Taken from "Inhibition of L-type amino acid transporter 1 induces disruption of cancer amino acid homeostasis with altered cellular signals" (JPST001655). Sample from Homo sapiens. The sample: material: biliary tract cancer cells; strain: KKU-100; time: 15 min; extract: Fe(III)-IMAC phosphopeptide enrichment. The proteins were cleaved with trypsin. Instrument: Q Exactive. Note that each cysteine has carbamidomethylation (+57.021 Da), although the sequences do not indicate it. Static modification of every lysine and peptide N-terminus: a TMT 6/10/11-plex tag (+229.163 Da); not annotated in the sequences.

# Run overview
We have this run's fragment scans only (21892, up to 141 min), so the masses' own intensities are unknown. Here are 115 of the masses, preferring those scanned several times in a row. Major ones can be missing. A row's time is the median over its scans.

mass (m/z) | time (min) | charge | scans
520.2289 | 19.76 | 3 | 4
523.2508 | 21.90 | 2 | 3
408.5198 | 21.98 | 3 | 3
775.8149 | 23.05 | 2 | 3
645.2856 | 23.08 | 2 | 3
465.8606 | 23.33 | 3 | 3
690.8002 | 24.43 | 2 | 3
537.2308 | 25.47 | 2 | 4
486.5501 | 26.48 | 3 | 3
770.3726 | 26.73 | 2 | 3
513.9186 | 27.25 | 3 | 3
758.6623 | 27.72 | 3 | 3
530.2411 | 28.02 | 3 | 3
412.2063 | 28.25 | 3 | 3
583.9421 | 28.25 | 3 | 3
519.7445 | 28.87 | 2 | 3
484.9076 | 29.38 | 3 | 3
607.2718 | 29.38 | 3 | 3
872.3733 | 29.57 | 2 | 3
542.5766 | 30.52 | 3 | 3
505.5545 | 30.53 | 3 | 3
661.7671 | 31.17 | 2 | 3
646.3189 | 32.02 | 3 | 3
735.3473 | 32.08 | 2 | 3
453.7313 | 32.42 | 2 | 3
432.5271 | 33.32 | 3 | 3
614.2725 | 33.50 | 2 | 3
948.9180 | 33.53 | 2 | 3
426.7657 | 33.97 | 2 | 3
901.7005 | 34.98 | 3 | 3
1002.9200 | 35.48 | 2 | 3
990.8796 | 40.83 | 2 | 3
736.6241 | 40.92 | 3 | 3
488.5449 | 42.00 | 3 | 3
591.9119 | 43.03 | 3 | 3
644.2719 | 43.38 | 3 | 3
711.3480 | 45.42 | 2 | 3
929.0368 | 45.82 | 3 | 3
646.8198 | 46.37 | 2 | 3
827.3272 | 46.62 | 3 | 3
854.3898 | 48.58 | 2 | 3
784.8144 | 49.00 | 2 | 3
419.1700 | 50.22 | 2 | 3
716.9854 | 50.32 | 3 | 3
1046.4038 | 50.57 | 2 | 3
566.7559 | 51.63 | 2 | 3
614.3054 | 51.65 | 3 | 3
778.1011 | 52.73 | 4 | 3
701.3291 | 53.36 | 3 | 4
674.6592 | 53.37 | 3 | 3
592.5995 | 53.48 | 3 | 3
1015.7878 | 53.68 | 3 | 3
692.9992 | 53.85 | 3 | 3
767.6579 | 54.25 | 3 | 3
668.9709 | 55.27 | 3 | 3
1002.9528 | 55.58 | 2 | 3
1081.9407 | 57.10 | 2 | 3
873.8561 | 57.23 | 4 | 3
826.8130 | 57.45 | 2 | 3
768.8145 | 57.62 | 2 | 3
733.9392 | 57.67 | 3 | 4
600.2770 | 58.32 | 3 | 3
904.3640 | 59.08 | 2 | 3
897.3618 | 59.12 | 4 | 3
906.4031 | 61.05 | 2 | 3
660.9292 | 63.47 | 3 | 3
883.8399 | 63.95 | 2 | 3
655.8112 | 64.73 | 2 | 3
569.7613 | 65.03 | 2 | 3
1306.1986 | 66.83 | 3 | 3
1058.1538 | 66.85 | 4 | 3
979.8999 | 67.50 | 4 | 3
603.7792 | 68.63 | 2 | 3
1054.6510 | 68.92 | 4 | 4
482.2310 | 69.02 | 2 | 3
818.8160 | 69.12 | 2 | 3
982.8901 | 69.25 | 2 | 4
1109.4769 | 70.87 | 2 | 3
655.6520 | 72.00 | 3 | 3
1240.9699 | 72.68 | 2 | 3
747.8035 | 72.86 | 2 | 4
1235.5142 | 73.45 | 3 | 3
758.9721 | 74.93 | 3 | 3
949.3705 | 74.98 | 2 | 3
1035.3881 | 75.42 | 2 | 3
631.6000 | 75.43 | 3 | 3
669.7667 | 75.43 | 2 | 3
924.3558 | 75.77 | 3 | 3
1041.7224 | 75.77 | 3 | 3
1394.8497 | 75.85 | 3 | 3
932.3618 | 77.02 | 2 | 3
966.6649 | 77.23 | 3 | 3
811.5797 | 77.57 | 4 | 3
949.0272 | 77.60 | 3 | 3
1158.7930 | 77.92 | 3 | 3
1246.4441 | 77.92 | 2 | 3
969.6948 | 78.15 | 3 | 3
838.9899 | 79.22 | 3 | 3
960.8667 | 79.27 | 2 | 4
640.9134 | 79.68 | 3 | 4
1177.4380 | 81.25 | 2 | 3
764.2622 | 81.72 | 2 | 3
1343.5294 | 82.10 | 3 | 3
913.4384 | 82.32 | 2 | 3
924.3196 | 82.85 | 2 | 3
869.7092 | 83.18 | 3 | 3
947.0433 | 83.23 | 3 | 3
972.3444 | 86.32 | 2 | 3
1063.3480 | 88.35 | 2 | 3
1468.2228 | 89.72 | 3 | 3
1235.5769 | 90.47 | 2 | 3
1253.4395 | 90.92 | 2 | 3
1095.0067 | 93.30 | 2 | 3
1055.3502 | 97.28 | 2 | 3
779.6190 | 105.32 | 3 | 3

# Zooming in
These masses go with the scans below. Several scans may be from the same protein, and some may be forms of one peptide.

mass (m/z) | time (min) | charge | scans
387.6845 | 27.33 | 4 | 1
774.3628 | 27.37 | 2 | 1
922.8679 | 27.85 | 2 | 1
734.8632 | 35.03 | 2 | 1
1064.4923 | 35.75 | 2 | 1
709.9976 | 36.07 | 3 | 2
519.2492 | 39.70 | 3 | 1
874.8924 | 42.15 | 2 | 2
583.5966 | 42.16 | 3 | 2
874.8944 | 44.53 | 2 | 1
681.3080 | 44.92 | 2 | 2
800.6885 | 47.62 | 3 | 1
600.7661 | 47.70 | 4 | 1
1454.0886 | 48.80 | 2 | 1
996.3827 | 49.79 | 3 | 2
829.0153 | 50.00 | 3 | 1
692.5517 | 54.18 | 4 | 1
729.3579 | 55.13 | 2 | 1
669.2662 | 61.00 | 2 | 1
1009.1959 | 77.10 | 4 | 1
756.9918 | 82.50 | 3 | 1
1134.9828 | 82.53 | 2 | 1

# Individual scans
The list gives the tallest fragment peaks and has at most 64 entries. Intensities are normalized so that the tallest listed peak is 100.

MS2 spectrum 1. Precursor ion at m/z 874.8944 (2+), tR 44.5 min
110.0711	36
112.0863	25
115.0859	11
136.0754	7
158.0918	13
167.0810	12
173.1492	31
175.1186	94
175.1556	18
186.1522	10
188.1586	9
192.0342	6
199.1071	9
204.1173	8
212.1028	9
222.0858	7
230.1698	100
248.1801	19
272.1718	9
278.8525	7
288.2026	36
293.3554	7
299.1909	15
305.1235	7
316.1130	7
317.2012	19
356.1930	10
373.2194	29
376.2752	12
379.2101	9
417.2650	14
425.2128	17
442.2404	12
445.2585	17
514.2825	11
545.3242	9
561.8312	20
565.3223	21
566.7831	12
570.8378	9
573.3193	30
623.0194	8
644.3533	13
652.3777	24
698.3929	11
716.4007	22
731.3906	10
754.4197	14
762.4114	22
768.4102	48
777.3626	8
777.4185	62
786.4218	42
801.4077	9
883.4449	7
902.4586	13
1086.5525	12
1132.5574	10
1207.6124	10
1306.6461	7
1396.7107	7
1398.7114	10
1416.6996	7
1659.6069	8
Proposed sequence: SGAQASST[Phospho]PLS[Phospho]PTR
Estimated confidence: 0.75
Next best: SGAQASS[Phospho]TPLS[Phospho]PTR - 0.20
Positional isomers that this scan does not fully resolve.
Fragment annotation for the leading candidate: 112.09 (imm. R-NH3) | 158.09 (y1-NH3) | 175.12 (y1) | 230.17 (whole tag) | 317.20 (b1) | 356.19 (y3-NH3) | 373.22 (y3) | 417.27 (a3) | 442.24 (y4-H3PO4) | 445.26 (b3) | 545.32 (a4) | 573.32 (b4) | 644.35 (b5) | 652.38 (y6-H3PO4) | 731.39 (b6)

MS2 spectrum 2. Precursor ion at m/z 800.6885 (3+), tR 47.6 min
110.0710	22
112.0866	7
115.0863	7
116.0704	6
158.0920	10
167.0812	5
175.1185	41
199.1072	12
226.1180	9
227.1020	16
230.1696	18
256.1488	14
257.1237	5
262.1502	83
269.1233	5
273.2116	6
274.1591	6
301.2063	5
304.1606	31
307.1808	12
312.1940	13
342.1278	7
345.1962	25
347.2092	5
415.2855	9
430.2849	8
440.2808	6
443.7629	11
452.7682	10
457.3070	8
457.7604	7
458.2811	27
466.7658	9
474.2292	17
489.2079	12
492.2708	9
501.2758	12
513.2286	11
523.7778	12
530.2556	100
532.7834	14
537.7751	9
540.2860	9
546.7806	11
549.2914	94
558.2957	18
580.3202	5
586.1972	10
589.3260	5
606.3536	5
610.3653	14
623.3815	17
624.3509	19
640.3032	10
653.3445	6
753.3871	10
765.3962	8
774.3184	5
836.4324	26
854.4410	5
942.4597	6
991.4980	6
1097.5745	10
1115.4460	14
Proposed sequence: ARPS[Phospho]PGHCLPEDEDPEER
Estimated confidence: 0.99
Fragment annotation: 110.07 (imm. H) | 112.09 (imm. R-NH3) | 158.09 (y1-NH3) | 175.12 (y1) | 230.17 (whole tag) | 273.21 (a1) | 301.21 (b1) | 304.16 (y2) | 312.19 (b4-H3PO4++) | 342.13 (int. PED) | 440.28 (b2-NH3) | 457.31 (b2) | 457.76 (b7-H3PO4++) | 513.23 (y4-NH3) | 530.26 (y4) | 537.78 (b8-H3PO4++) | 586.20 (int. PEDED) | 623.38 (b4-H3PO4) | 774.32 (y6) | 1115.45 (y9)

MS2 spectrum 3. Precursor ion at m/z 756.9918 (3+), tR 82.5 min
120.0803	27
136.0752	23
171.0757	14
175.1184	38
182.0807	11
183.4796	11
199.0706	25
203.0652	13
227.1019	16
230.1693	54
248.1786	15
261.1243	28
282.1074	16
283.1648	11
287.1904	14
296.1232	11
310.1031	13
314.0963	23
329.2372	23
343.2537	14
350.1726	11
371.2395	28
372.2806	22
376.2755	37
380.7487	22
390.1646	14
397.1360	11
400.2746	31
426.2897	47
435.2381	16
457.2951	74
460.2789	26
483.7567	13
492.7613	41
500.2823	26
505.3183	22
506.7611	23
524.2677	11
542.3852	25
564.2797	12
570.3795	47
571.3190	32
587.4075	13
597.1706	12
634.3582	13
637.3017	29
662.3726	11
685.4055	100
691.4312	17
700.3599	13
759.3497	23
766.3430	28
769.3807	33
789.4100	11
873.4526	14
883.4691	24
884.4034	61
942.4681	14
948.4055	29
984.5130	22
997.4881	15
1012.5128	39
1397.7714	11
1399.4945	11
Proposed sequence: GIGLDES[Phospho]ELDS[Phospho]EAELM[Oxidation]R
Estimated confidence: 0.98
Fragment annotation: 175.12 (y1) | 230.17 (whole tag) | 287.19 (b1) | 371.24 (y3-CH4SO) | 372.28 (a2) | 400.27 (b2) | 435.24 (y3) | 457.30 (b3) | 500.28 (y4-CH4SO) | 542.39 (a4) | 564.28 (y4) | 570.38 (b4) | 571.32 (y5-CH4SO) | 685.41 (b5) | 700.36 (y6-CH4SO) | 883.47 (b7-H3PO4) | 948.41 (y8-H3PO4) | 1012.51 (b8-H3PO4)

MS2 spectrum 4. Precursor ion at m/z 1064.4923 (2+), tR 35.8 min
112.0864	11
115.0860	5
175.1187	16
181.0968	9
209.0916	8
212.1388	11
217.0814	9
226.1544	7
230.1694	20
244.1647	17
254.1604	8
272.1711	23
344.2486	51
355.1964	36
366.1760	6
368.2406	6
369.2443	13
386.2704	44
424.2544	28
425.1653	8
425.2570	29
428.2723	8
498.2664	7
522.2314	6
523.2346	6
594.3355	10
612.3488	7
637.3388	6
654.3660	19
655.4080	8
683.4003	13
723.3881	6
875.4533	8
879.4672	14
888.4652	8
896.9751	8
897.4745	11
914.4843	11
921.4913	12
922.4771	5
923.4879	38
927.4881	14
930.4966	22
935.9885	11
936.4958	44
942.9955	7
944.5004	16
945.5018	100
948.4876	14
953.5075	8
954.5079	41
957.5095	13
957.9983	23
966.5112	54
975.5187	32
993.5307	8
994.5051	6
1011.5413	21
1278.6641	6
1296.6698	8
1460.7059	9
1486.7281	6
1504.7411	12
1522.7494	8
Proposed sequence: RPAEATSS[Phospho]PTS[Phospho]PERPR
Estimated confidence: 0.70
Next best: RPAEATS[Phospho]SPTS[Phospho]PERPR - 0.10; RPAEAT[Phospho]SSPTS[Phospho]PERPR - 0.10; RPAEATSS[Phospho]PT[Phospho]SPERPR - 0.05
Positional isomers that this scan does not fully resolve.
Fragment annotation for the leading candidate: 112.09 (imm. R-NH3) | 175.12 (y1) | 230.17 (whole tag) | 254.16 (y2-H2O) | 272.17 (y2) | 386.27 (b1) | 428.27 (y3) | 637.34 (y5-NH3) | 654.37 (y5) | 655.41 (a4) | 683.40 (b4) | 723.39 (y6-H3PO4) | 921.49 (y8-H3PO4) | 1011.54 (b8-H3PO4)

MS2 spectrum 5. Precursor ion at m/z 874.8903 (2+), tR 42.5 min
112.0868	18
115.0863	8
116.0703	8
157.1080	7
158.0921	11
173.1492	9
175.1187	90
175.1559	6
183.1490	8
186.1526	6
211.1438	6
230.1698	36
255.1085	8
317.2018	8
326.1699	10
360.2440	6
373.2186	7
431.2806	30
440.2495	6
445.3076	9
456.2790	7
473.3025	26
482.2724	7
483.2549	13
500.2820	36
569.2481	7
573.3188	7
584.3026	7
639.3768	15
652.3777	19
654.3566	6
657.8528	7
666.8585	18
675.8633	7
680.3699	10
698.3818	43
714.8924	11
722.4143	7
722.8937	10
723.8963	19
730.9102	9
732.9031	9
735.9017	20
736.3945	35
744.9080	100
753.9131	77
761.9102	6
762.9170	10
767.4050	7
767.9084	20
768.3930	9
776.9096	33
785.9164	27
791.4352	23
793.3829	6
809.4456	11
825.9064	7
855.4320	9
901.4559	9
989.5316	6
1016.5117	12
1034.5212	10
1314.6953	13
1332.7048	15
Proposed sequence: SGAQASST[Phospho]PLS[Phospho]PTR
Estimated confidence: 0.40
Next best: SGAQAS[Phospho]STPLS[Phospho]PTR - 0.25; SGAQASS[Phospho]TPLS[Phospho]PTR - 0.15
Positional isomers that this scan does not fully resolve.
Fragment annotation for the leading candidate: 112.09 (imm. R-NH3) | 157.11 (y1-H2O) | 158.09 (y1-NH3) | 175.12 (y1) | 230.17 (whole tag) | 317.20 (b1) | 373.22 (y3) | 573.32 (b4) | 652.38 (y6-H3PO4) | 825.91 (parent-H3PO4++) | 901.46 (b8-H3PO4)

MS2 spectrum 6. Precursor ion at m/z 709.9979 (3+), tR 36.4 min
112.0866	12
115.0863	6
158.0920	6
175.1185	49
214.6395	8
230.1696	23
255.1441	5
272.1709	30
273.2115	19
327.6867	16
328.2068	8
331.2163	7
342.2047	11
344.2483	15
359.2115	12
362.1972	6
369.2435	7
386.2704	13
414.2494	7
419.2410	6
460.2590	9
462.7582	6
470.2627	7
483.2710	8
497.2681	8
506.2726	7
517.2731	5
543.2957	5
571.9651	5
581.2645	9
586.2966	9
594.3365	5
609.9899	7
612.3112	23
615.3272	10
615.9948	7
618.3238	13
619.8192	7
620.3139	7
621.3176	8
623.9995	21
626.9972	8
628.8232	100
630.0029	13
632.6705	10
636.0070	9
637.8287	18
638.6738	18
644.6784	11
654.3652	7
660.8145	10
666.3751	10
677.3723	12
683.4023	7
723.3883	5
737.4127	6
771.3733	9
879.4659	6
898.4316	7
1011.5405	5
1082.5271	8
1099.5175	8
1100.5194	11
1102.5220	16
Proposed sequence: RPAEAT[Phospho]SSPTS[Phospho]PERPR
Estimated confidence: 0.60
Next best: RPAEATSS[Phospho]PTS[Phospho]PERPR - 0.20; RPAEATS[Phospho]SPTS[Phospho]PERPR - 0.15
Positional isomers that this scan does not fully resolve.
Fragment annotation for the leading candidate: 112.09 (imm. R-NH3) | 158.09 (y1-NH3) | 175.12 (y1) | 214.64 (y3++) | 230.17 (whole tag) | 255.14 (y2-NH3) | 272.17 (y2) | 327.69 (y5++) | 342.20 (b4++) | 362.20 (y6-H3PO4++) | 386.27 (b1) | 419.24 (b6-H3PO4++) | 462.76 (b7-H3PO4++) | 506.27 (b8-H3PO4++) | 654.37 (y5) | 666.38 (b4-NH3) | 683.40 (b4) | 723.39 (y6-H3PO4) | 737.41 (b5-NH3) | 1011.54 (b8-H3PO4)

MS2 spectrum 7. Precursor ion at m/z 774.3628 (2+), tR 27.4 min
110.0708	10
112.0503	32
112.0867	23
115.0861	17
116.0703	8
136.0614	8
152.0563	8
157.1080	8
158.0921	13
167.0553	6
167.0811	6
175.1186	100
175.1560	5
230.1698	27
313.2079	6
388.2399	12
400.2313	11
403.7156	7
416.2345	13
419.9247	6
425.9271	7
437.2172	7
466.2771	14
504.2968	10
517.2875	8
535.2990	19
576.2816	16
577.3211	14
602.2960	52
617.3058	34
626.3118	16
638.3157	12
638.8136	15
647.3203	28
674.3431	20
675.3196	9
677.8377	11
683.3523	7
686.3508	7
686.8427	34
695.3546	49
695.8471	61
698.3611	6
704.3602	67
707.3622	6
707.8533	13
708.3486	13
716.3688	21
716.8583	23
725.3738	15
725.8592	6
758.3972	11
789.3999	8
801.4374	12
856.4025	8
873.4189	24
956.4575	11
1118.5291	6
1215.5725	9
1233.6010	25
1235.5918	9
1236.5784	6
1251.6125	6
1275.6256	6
Proposed sequence: GEADRDT[Phospho]YRR
Estimated confidence: 0.99
Fragment annotation: 112.09 (imm. R-NH3) | 157.11 (y1-H2O) | 158.09 (y1-NH3) | 175.12 (y1) | 230.17 (whole tag) | 313.21 (y2-H2O) | 388.24 (a2) | 416.23 (b2) | 437.22 (b6++) | 577.32 (y4-H3PO4) | 602.30 (b4) | 638.32 (b9-H3PO4++) | 638.81 (b9-H3PO4++ isotope) | 725.37 (parent-H3PO4++) | 758.40 (b5) | 856.40 (b6-NH3) | 873.42 (b6) | 956.46 (b7-H3PO4) | 1275.63 (b9-H3PO4)

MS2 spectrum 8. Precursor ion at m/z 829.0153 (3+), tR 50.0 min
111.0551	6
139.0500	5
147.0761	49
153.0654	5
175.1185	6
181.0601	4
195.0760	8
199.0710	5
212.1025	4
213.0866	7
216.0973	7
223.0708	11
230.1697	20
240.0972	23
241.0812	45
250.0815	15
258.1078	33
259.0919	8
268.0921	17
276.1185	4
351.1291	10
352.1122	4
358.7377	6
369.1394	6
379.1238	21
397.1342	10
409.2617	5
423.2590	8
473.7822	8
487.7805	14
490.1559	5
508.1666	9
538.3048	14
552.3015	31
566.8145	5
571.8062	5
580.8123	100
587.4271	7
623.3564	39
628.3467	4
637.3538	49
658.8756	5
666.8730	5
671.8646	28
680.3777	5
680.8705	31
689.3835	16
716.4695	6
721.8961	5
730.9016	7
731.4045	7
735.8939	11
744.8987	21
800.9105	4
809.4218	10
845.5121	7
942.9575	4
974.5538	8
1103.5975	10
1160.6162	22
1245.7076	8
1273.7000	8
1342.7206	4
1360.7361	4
Proposed sequence: KEEEDDY[Phospho]EAASDFY[Phospho]R
Estimated confidence: 0.75
Next best: KEEEDDY[Phospho]EAAS[Phospho]DFYR - 0.10
Positional isomers that this scan does not fully resolve.
Fragment annotation for the leading candidate: 175.12 (y1) | 230.17 (whole tag) | 358.74 (b2++) | 423.26 (b3++) | 487.78 (b4++) | 587.43 (b1) | 716.47 (b2) | 845.51 (b3) | 974.55 (b4)

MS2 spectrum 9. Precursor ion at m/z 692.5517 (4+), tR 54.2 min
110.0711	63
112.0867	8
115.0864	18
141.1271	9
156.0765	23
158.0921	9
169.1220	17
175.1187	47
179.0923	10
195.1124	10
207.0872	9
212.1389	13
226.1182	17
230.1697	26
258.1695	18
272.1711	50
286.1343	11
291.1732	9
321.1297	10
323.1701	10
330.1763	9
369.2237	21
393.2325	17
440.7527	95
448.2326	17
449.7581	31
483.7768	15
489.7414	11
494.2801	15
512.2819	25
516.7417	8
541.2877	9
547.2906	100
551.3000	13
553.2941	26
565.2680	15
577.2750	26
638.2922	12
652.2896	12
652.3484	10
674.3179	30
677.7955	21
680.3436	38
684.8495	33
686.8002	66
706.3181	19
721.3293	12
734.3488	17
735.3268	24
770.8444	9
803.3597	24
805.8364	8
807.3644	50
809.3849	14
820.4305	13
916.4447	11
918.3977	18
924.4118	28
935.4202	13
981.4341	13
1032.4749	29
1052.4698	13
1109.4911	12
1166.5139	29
Proposed sequence: YTGEEDGAGGHS[Phospho]PAPPQTEECLR
Estimated confidence: 0.99
Fragment annotation: 110.07 (imm. H) | 112.09 (imm. R-NH3) | 158.09 (y1-NH3) | 175.12 (y1) | 195.11 (int. PP) | 226.12 (int. PQ) | 230.17 (whole tag) | 323.17 (int. PPQ) | 393.23 (b1) | 448.23 (y3) | 494.28 (b2) | 516.74 (y8++) | 551.30 (b3) | 565.27 (y9++) | 577.28 (y4) | 652.29 (b11++) | 652.35 (a4) | 680.34 (b4) | 686.80 (b12-H3PO4++) | 706.32 (y5) | 735.33 (b13-H3PO4++) | 770.84 (b14-H3PO4++) | 807.36 (y6) | 809.38 (b5) | 918.40 (y7-NH3) | 924.41 (b6) | 935.42 (y7) | 981.43 (b7) | 1032.47 (y8) | 1052.47 (b8) | 1109.49 (b9) | 1166.51 (b10)

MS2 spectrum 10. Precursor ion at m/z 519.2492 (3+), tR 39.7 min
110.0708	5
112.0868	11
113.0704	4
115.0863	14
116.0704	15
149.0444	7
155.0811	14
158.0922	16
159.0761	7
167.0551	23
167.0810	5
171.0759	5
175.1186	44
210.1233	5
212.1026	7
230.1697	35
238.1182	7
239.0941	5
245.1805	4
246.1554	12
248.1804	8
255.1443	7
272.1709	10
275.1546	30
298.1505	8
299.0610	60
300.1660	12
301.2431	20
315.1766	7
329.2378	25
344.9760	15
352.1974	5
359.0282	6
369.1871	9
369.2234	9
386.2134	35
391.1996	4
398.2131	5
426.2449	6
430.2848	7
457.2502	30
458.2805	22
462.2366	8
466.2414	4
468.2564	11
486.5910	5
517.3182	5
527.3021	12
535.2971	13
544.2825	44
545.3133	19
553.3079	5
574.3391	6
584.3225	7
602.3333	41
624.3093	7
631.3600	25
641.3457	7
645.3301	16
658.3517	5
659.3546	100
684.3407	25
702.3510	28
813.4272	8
Proposed sequence: VESGGPGTSAAS[Phospho]AR
Estimated confidence: 0.98
Fragment annotation: 112.09 (imm. R-NH3) | 155.08 (int. GP) | 158.09 (y1-NH3) | 159.08 (int. GT) | 175.12 (y1) | 212.10 (int. GGP) | 230.17 (whole tag) | 246.16 (y2) | 301.24 (a1) | 315.18 (y3-H3PO4) | 329.24 (b1) | 386.21 (y4-H3PO4) | 430.28 (a2) | 457.25 (y5-H3PO4) | 458.28 (b2) | 486.59 (parent-H3PO4+++) | 517.32 (a3) | 527.30 (b3-H2O) | 544.28 (y6-H3PO4) | 545.31 (b3) | 574.34 (a4) | 584.32 (b4-H2O) | 602.33 (b4) | 631.36 (a5) | 641.35 (b5-H2O) | 645.33 (y7-H3PO4) | 659.35 (b5) | 702.35 (y8-H3PO4) | 813.43 (b7)

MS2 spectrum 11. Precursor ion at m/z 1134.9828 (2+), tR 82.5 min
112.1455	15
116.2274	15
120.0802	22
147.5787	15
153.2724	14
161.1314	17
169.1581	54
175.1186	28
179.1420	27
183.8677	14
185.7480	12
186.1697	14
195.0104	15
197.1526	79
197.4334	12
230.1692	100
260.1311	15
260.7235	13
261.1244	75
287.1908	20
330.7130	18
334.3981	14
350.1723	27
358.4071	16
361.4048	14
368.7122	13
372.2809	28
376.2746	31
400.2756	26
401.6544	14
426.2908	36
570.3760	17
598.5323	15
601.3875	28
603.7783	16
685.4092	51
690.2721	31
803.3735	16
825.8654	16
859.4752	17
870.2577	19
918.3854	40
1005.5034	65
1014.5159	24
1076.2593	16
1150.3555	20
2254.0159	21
The same neutral mass as scan 3, in a different charge state and at about the same time. The peaks in common include that scan's b1, b2, b4, b5 and y1.
Proposed sequence: GIGLDES[Phospho]ELDS[Phospho]EAELM[Oxidation]R
Estimated confidence: 0.65
Fragment annotation: 175.12 (y1) | 230.17 (whole tag) | 287.19 (b1) | 372.28 (a2) | 400.28 (b2) | 570.38 (b4) | 685.41 (b5)

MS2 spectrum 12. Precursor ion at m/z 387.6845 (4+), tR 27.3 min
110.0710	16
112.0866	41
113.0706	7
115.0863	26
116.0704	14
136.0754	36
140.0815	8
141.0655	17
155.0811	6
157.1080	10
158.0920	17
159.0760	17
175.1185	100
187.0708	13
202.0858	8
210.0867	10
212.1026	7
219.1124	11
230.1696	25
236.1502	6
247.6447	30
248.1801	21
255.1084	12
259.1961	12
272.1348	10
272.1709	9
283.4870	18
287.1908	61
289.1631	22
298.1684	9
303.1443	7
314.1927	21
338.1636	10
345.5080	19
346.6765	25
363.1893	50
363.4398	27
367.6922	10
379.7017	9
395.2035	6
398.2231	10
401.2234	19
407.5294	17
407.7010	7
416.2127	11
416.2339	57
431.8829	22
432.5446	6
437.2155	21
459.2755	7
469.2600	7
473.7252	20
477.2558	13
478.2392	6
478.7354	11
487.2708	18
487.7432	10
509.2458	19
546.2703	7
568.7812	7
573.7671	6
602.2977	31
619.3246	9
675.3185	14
The same neutral mass as scan 7, at another charge and at about the same time. Shared peaks include scan 7's b2, b4, b6++ and y1.
Proposed sequence: GEADRDT[Phospho]YRR
Estimated confidence: 0.99
Fragment annotation: 112.09 (imm. R-NH3) | 136.08 (imm. Y) | 157.11 (y1-H2O) | 158.09 (y1-NH3) | 159.08 (int. AD-CO) | 175.12 (y1) | 187.07 (int. AD) | 230.17 (whole tag) | 247.64 (y3++) | 259.20 (a1) | 272.13 (int. DR) | 287.19 (b1) | 289.16 (y4-H3PO4++) | 314.19 (y2-NH3) | 346.68 (y5-H3PO4++) | 363.19 (parent-H3PO4++++) | 363.44 (parent-H3PO4++++ isotope) | 379.70 (b5++) | 398.22 (b2-H2O) | 416.23 (b2) | 437.22 (b6++) | 459.28 (a3) | 469.26 (b3-H2O) | 477.26 (y3-NH3) | 478.74 (b7-H3PO4++) | 487.27 (b3) | 602.30 (b4)

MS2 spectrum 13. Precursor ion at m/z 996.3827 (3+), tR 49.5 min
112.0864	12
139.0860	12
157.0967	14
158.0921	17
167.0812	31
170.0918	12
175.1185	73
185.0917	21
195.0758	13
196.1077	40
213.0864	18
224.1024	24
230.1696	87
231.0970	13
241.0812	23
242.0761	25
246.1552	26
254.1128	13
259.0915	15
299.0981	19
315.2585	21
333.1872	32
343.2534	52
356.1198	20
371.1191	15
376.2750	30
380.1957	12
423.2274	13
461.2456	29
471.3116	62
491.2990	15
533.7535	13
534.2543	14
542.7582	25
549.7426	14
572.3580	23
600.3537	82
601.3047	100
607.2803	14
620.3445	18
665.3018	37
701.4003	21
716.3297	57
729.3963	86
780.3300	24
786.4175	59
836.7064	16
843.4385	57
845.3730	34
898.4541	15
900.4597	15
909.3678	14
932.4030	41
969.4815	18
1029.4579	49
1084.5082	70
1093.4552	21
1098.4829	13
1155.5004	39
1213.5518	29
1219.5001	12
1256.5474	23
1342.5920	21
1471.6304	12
Proposed sequence: LQEEGGGS[Phospho]DEEETGS[Phospho]PSEDGM[Oxidation]QSAR
Estimated confidence: 0.90
Fragment annotation: 112.09 (imm. R-NH3) | 157.10 (int. PS-CO) | 158.09 (y1-NH3) | 167.08 (int. PS-H2O) | 175.12 (y1) | 185.09 (int. PS) | 213.09 (int. ET-H2O) | 230.17 (whole tag) | 231.10 (int. ET) | 241.08 (int. EE-H2O) | 246.16 (y2) | 259.09 (int. EE) | 315.26 (a1) | 333.19 (y3) | 343.25 (b1) | 461.25 (y4) | 471.31 (b2) | 572.36 (a3) | 600.35 (b3) | 601.30 (y6-CH4SO) | 665.30 (y6) | 701.40 (a4) | 716.33 (y7-CH4SO) | 729.40 (b4) | 780.33 (y7) | 786.42 (b5) | 843.44 (b6) | 845.37 (y8-CH4SO) | 900.46 (b7) | 909.37 (y8) | 932.40 (y9-CH4SO) | 969.48 (b8-H3PO4) | 1029.46 (y10-CH4SO) | 1084.51 (b9-H3PO4) | 1093.46 (y10) | 1213.55 (b10-H3PO4) | 1219.50 (y12-H3PO4) | 1342.59 (b11-H3PO4) | 1471.63 (b12-H3PO4)

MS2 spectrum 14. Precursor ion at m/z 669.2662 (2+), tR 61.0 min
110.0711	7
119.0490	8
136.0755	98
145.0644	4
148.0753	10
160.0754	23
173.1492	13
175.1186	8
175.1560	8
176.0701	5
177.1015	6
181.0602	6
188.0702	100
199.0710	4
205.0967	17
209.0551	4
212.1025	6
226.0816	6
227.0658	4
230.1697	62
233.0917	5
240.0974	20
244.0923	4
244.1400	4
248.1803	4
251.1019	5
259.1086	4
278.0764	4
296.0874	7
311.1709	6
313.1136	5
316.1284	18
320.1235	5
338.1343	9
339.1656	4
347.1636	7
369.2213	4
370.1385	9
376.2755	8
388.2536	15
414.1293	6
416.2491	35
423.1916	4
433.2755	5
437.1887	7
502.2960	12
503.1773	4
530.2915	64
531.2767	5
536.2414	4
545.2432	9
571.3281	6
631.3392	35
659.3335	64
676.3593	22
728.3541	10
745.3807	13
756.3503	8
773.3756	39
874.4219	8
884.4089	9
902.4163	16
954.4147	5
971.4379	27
Proposed sequence: WNENES[Phospho]YS
Estimated confidence: 0.90
Next best: WNENESYS[Phospho] - 0.05
Positional isomers that this scan does not fully resolve.
Fragment annotation for the leading candidate: 136.08 (imm. Y) | 226.08 (int. NE-H2O) | 230.17 (whole tag) | 244.09 (int. NE) | 251.10 (y2-H2O) | 338.13 (y3-H3PO4) | 388.25 (a1) | 416.25 (b1) | 502.30 (a2) | 530.29 (b2) | 631.34 (a3) | 659.33 (b3) | 745.38 (a4) | 756.35 (b4-NH3) | 773.38 (b4) | 874.42 (a5) | 884.41 (b5-H2O) | 902.42 (b5) | 971.44 (b6-H3PO4)

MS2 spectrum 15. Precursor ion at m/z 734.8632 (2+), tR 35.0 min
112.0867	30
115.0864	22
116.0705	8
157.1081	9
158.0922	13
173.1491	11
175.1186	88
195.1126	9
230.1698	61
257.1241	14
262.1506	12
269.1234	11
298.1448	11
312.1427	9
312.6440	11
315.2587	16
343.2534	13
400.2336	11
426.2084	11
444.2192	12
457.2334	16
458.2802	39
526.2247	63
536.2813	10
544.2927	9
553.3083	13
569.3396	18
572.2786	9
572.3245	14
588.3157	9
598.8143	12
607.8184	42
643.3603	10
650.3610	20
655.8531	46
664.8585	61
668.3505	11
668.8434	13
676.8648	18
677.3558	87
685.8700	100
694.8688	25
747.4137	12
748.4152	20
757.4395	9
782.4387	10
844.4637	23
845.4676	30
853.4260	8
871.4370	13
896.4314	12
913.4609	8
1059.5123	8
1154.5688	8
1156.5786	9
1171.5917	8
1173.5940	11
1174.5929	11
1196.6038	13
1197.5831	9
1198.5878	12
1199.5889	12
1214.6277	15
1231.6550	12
Proposed sequence: LDNARQS[Phospho]AER
Estimated confidence: 0.90
Fragment annotation: 112.09 (imm. R-NH3) | 157.11 (y1-H2O) | 158.09 (y1-NH3) | 175.12 (y1) | 230.17 (whole tag) | 315.26 (a1) | 343.25 (b1) | 400.23 (b5++) | 444.22 (y4-H3PO4) | 457.23 (y8-H3PO4++) | 458.28 (b2) | 572.28 (y5-H3PO4) | 572.32 (b3) | 598.81 (b9-H3PO4++) | 643.36 (b4) | 685.87 (parent-H3PO4++) | 782.44 (b5-NH3) | 913.46 (y8-H3PO4)

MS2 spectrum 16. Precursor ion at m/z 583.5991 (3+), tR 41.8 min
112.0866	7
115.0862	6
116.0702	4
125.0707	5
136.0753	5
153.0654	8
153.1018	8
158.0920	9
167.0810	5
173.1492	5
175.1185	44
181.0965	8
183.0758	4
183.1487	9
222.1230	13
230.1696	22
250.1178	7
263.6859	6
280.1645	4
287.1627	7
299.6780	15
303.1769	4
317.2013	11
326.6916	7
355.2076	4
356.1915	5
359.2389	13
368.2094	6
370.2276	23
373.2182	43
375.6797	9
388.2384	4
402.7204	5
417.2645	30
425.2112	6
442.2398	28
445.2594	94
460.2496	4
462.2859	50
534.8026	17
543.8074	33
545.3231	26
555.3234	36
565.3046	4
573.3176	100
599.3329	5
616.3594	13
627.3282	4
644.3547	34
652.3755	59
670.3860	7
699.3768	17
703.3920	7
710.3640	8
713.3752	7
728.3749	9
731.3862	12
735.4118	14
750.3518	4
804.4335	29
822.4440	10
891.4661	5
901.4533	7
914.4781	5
Proposed sequence: SGAQASST[Phospho]PLS[Phospho]PTR
Estimated confidence: 0.75
Next best: SGAQASS[Phospho]TPLS[Phospho]PTR - 0.25
Positional isomers that this scan does not fully resolve.
Fragment annotation for the leading candidate: 112.09 (imm. R-NH3) | 158.09 (y1-NH3) | 175.12 (y1) | 230.17 (whole tag) | 317.20 (b1) | 326.69 (y6-H3PO4++) | 355.21 (y3-H2O) | 356.19 (y3-NH3) | 373.22 (y3) | 375.68 (y6++) | 417.26 (a3) | 442.24 (y4-H3PO4) | 445.26 (b3) | 545.32 (a4) | 555.32 (y5-H3PO4) | 573.32 (b4) | 616.36 (a5) | 627.33 (b5-NH3) | 644.35 (b5) | 652.38 (y6-H3PO4) | 703.39 (a6) | 713.38 (b6-H2O) | 731.39 (b6) | 750.35 (y6) | 901.45 (b8-H3PO4)

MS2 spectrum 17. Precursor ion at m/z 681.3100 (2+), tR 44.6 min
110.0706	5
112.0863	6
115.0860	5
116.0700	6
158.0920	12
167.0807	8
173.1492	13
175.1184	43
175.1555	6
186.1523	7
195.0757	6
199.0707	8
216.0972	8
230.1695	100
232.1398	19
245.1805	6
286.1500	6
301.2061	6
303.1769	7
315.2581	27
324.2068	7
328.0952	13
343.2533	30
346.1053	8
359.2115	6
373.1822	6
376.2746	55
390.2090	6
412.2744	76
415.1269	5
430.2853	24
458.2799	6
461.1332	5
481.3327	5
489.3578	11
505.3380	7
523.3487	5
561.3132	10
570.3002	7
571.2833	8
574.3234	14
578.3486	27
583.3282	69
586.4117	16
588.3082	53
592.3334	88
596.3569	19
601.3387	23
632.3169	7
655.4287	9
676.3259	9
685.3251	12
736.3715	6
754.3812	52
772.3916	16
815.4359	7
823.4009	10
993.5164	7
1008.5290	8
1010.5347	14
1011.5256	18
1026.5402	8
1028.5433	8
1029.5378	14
Proposed sequence: LS[Phospho]PS[Phospho]PTSQR
Estimated confidence: 0.99
Fragment annotation: 112.09 (imm. R-NH3) | 158.09 (y1-NH3) | 175.12 (y1) | 230.17 (whole tag) | 286.15 (y2-NH3) | 303.18 (y2) | 315.26 (a1) | 343.25 (b1) | 373.18 (y3-NH3) | 390.21 (y3) | 412.27 (b2-H3PO4) | 570.30 (y5-H2O) | 571.28 (y5-NH3) | 588.31 (y5) | 632.32 (parent-H3PO4++) | 676.33 (b4-H3PO4) | 754.38 (y7-H3PO4)

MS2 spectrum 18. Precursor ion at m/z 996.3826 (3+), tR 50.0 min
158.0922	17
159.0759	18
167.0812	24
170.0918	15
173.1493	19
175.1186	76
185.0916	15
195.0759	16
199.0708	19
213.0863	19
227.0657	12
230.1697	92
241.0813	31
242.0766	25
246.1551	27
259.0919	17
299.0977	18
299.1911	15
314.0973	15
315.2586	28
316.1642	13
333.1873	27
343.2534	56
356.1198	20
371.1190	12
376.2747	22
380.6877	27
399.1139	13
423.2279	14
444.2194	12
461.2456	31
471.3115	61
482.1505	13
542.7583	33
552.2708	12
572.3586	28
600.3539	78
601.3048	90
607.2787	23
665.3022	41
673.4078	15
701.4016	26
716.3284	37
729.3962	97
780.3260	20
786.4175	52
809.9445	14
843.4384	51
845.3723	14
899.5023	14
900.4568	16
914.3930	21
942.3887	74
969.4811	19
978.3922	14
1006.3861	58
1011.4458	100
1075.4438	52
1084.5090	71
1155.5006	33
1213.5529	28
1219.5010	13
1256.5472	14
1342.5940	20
Same precursor as scan 13. A modification may sit on another residue here, which would move the fragments between the two sites. The peaks in common include scan 13's b6, b7, y1, y2, y3, y4, y6 and y7.
Proposed sequence: LQEEGGGS[Phospho]DEEETGSPS[Phospho]EDGM[Oxidation]QSAR
Estimated confidence: 0.95
Fragment annotation: 158.09 (y1-NH3) | 159.08 (int. TG) | 167.08 (int. SP-H2O) | 175.12 (y1) | 185.09 (int. SP) | 230.17 (whole tag) | 241.08 (int. EE-H2O) | 246.16 (y2) | 259.09 (int. EE) | 315.26 (a1) | 316.16 (y3-NH3) | 333.19 (y3) | 343.25 (b1) | 444.22 (y4-NH3) | 461.25 (y4) | 471.31 (b2) | 572.36 (a3) | 600.35 (b3) | 601.30 (y6-CH4SO) | 665.30 (y6) | 701.40 (a4) | 716.33 (y7-CH4SO) | 729.40 (b4) | 780.33 (y7) | 786.42 (b5) | 843.44 (b6) | 845.37 (y8-CH4SO) | 900.46 (b7) | 969.48 (b8-H3PO4) | 978.39 (y9-H3PO4) | 1075.44 (y10-H3PO4) | 1084.51 (b9-H3PO4) | 1213.55 (b10-H3PO4) | 1219.50 (y12-H3PO4) | 1342.59 (b11-H3PO4)

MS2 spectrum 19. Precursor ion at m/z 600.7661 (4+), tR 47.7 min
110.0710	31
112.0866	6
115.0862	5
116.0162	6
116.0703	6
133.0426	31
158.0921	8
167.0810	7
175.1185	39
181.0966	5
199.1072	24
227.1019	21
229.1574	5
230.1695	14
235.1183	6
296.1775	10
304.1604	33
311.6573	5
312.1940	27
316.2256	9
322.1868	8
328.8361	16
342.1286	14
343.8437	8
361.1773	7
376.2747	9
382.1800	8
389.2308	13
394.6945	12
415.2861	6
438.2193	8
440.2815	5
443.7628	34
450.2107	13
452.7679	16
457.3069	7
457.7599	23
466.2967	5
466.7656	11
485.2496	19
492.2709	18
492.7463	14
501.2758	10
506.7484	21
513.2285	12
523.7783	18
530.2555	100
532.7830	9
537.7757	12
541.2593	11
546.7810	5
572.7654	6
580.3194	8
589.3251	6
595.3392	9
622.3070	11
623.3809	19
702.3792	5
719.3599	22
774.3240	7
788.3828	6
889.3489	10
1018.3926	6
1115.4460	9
Same neutral mass as scan 2, at another charge and at about the same time. Shared peaks include scan 2's b2, y1, y2, y4, y6 and y9.
Proposed sequence: ARPS[Phospho]PGHCLPEDEDPEER
Estimated confidence: 0.99
Fragment annotation: 110.07 (imm. H) | 112.09 (imm. R-NH3) | 133.04 (imm. C(cam)) | 158.09 (y1-NH3) | 175.12 (y1) | 199.11 (int. PE-CO) | 227.10 (int. PE) | 229.16 (b2++) | 230.17 (whole tag) | 304.16 (y2) | 312.19 (b4-H3PO4++) | 342.13 (int. PED) | 389.23 (b6-H3PO4++) | 438.22 (b6++) | 440.28 (b2-NH3) | 457.31 (b2) | 457.76 (b7-H3PO4++) | 506.75 (b7++) | 513.23 (y4-NH3) | 530.26 (y4) | 537.78 (b8-H3PO4++) | 623.38 (b4-H3PO4) | 774.32 (y6) | 889.35 (y7) | 1018.39 (y8) | 1115.45 (y9)

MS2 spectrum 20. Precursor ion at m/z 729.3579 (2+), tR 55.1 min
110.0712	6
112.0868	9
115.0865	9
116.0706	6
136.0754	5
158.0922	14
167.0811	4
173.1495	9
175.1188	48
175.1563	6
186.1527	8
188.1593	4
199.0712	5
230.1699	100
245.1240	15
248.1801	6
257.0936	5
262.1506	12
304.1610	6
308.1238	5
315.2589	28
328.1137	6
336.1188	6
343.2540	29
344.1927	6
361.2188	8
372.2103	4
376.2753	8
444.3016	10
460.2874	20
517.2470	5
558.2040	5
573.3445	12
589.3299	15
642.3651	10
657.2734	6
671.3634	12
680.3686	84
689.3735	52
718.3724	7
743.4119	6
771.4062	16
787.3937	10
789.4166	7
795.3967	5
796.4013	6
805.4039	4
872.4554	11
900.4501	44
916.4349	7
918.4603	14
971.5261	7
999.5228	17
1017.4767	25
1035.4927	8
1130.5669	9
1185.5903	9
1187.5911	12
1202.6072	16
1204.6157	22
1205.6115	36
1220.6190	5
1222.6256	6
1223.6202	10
Proposed sequence: ITES[Phospho]EEVVSR
Estimated confidence: 0.99
Fragment annotation: 112.09 (imm. R-NH3) | 158.09 (y1-NH3) | 175.12 (y1) | 230.17 (whole tag) | 245.12 (y2-NH3) | 262.15 (y2) | 315.26 (a1) | 343.25 (b1) | 344.19 (y3-NH3) | 361.22 (y3) | 444.30 (b2) | 460.29 (y4) | 573.34 (b3) | 589.33 (y5) | 642.37 (b4-H3PO4) | 680.37 (parent-H3PO4++) | 718.37 (y6) | 771.41 (b5-H3PO4) | 787.39 (y7-H3PO4) | 900.45 (b6-H3PO4) | 916.43 (y8-H3PO4) | 999.52 (b7-H3PO4) | 1017.48 (y9-H3PO4)

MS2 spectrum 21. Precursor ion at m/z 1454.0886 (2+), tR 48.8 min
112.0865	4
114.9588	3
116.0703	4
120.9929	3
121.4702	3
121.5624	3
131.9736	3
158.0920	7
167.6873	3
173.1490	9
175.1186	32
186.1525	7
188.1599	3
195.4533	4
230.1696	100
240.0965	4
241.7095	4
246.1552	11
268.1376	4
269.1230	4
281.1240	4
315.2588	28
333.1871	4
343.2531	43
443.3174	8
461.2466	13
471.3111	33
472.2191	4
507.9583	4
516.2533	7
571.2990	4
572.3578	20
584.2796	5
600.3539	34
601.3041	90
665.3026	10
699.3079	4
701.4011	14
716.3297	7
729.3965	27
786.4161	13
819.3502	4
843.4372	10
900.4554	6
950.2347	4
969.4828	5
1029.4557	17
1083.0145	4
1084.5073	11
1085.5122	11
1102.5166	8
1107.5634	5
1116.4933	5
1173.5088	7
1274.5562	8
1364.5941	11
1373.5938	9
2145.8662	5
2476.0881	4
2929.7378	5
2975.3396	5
Compared with scan 18, the neutral mass is about 79.96 Da lighter. The peaks in common include that scan's b5, b6, b7, y1, y2, y3, y4 and y6.
Proposed sequence: LQEEGGGSDEEETGS[Phospho]PSEDGM[Oxidation]QSAR
Estimated confidence: 0.55
Next best: LQEEGGGSDEEETGSPS[Phospho]EDGM[Oxidation]QSAR - 0.20; LQEEGGGSDEEET[Phospho]GSPSEDGM[Oxidation]QSAR - 0.20
Positional isomers that this scan does not fully resolve.
Fragment annotation for the leading candidate: 112.09 (imm. R-NH3) | 158.09 (y1-NH3) | 175.12 (y1) | 230.17 (whole tag) | 246.16 (y2) | 315.26 (a1) | 333.19 (y3) | 343.25 (b1) | 443.32 (a2) | 461.25 (y4) | 471.31 (b2) | 572.36 (a3) | 600.35 (b3) | 601.30 (y6-CH4SO) | 665.30 (y6) | 701.40 (a4) | 716.33 (y7-CH4SO) | 729.40 (b4) | 786.42 (b5) | 843.44 (b6) | 900.46 (b7) | 969.48 (b8-H2O) | 1029.46 (y10-CH4SO) | 1084.51 (b9-H2O) | 1085.51 (b9-H2O isotope) | 1102.52 (b9)

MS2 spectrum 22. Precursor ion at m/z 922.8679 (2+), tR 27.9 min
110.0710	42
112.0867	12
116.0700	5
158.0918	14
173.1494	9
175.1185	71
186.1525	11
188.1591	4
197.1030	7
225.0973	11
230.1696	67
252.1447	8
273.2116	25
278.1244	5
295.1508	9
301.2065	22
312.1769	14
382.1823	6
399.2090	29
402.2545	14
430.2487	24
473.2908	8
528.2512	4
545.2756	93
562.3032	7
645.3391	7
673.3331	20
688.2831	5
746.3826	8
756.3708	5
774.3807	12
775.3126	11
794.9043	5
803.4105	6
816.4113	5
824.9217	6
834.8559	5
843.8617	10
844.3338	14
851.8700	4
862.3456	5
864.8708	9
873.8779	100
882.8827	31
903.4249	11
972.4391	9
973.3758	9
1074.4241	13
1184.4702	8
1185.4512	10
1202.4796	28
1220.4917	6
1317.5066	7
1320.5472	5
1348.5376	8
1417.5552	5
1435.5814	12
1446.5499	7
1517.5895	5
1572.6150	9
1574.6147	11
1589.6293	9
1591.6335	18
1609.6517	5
Proposed sequence: AEDQTES[Phospho]SCESHR
Estimated confidence: 0.95
Fragment annotation: 110.07 (imm. H) | 112.09 (imm. R-NH3) | 158.09 (y1-NH3) | 175.12 (y1) | 197.10 (int. SH-CO) | 225.10 (int. SH) | 230.17 (whole tag) | 273.21 (a1) | 295.15 (y2-NH3) | 301.21 (b1) | 312.18 (y2) | 382.18 (y3-NH3) | 399.21 (y3) | 402.25 (a2) | 430.25 (b2) | 528.25 (y4) | 545.28 (b3) | 645.34 (a4) | 673.33 (b4) | 688.28 (y5) | 746.38 (a5) | 756.37 (b5-H2O) | 774.38 (b5) | 775.31 (y6) | 844.33 (y7-H3PO4) | 873.88 (parent-H3PO4++) | 903.42 (b6) | 972.44 (b7-H3PO4) | 973.38 (y8-H3PO4) | 1074.42 (y9-H3PO4) | 1202.48 (y10-H3PO4) | 1348.54 (b10-H3PO4) | 1435.58 (b11-H3PO4)

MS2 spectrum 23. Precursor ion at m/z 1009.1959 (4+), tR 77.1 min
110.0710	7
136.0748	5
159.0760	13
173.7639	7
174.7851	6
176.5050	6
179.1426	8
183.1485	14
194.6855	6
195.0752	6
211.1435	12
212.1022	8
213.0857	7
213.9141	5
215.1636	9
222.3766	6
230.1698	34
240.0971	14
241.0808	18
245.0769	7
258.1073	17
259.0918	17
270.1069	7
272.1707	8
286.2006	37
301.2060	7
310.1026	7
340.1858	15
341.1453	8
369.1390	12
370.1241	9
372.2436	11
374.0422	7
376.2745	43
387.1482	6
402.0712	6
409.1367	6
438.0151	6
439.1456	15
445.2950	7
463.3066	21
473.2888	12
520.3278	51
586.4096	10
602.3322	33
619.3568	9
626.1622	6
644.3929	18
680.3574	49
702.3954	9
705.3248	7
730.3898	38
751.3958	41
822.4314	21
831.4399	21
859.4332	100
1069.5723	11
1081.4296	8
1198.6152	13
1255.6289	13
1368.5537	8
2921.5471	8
Proposed sequence: AATEQEPLEGTEQTLDAEEEQEES[Phospho]EEAACGSK
Estimated confidence: 0.40
Next best: AATEQEPLEGTEQT[Phospho]LDAEEEQEESEEAACGSK - 0.30; AATEQEPLEGT[Phospho]EQTLDAEEEQEESEEAACGSK - 0.20
Positional isomers that this scan does not fully resolve.
Fragment annotation for the leading candidate: 159.08 (int. GT) | 183.15 (int. PL-CO) | 211.14 (int. PL) | 230.17 (whole tag) | 240.10 (int. EQ-H2O) | 241.08 (int. EE-H2O) | 258.11 (int. EQ) | 259.09 (int. EE) | 301.21 (b1) | 340.19 (int. EPL) | 369.14 (int. EQE-H2O) | 372.24 (b2) | 376.27 (y1) | 387.15 (int. EQE) | 445.30 (a3) | 463.31 (y2) | 473.29 (b3) | 520.33 (y3) | 602.33 (b4) | 680.36 (y4) | 702.40 (a5) | 730.39 (b5) | 751.40 (y5) | 822.43 (y6) | 831.44 (a6) | 859.43 (b6) | 1069.57 (b8) | 1198.62 (b9) | 1255.63 (b10)

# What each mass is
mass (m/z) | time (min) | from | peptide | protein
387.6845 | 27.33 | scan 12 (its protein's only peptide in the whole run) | GEADRDT[Phospho]YRR | RPS10 (rests on one peptide)
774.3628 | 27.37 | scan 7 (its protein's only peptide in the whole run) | GEADRDT[Phospho]YRR | RPS10 (rests on one peptide)
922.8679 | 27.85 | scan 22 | AEDQTES[Phospho]SCESHR | MMTAG2
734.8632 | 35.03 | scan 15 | LDNARQS[Phospho]AER | LMNA
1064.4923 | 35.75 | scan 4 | RPAEATSS[Phospho]PTS[Phospho]PERPR (site uncertain) | MMTAG2
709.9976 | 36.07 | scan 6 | RPAEAT[Phospho]SSPTS[Phospho]PERPR (site uncertain) | MMTAG2
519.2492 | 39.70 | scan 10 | VESGGPGTSAAS[Phospho]AR | MMTAG2
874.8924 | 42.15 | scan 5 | SGAQASST[Phospho]PLS[Phospho]PTR (site uncertain) | LMNA
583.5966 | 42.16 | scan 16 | SGAQASST[Phospho]PLS[Phospho]PTR (site uncertain) | LMNA
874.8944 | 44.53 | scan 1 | SGAQASST[Phospho]PLS[Phospho]PTR (site uncertain) | LMNA
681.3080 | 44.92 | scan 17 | LS[Phospho]PS[Phospho]PTSQR | LMNA
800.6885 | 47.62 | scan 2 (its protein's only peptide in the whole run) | ARPS[Phospho]PGHCLPEDEDPEER | RPAP1 (rests on one peptide)
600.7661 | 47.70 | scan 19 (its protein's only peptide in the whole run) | ARPS[Phospho]PGHCLPEDEDPEER | RPAP1 (rests on one peptide)
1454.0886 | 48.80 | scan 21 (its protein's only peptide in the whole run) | LQEEGGGSDEEETGS[Phospho]PSEDGM[Oxidation]QSAR (site uncertain) | PWP1 (rests on one peptide)
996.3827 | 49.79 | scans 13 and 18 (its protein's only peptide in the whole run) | LQEEGGGS[Phospho]DEEETGSPS[Phospho]EDGM[Oxidation]QSAR | PWP1 (rests on one peptide)
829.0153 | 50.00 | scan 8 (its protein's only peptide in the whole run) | KEEEDDY[Phospho]EAASDFY[Phospho]R (site uncertain) | RPS6KC1 (rests on one peptide)
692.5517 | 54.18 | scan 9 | YTGEEDGAGGHS[Phospho]PAPPQTEECLR | RECQL5
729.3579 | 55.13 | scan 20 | ITES[Phospho]EEVVSR | LMNA
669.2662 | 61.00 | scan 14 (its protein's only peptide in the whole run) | WNENES[Phospho]YS (site uncertain) | ITGA6 (rests on one peptide)
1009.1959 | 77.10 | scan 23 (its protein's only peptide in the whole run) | AATEQEPLEGTEQTLDAEEEQEES[Phospho]EEAACGSK (site uncertain) | ABT1 (rests on one peptide)
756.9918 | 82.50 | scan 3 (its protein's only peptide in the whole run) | GIGLDES[Phospho]ELDS[Phospho]EAELM[Oxidation]R | TGS1 (rests on one peptide)
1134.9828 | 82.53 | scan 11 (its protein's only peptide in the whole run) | GIGLDES[Phospho]ELDS[Phospho]EAELM[Oxidation]R (uncertain) | TGS1, if the peptide is right (rests on one peptide)

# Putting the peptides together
- Scans 1, 5, 15, 16, 17 and 20: 4 peptides of Prelamin-A/C (LMNA, P02545). These scans cover residues 12-25, 63-72, 271-280 and 389-397 of its 664 residues.
- Scans 4, 6, 10 and 22: 3 peptides of Multiple myeloma tumor-associated protein 2 (MMTAG2, Q9BU76). These scans cover residues 153-166, 171-183 and 210-225 of its 263 residues.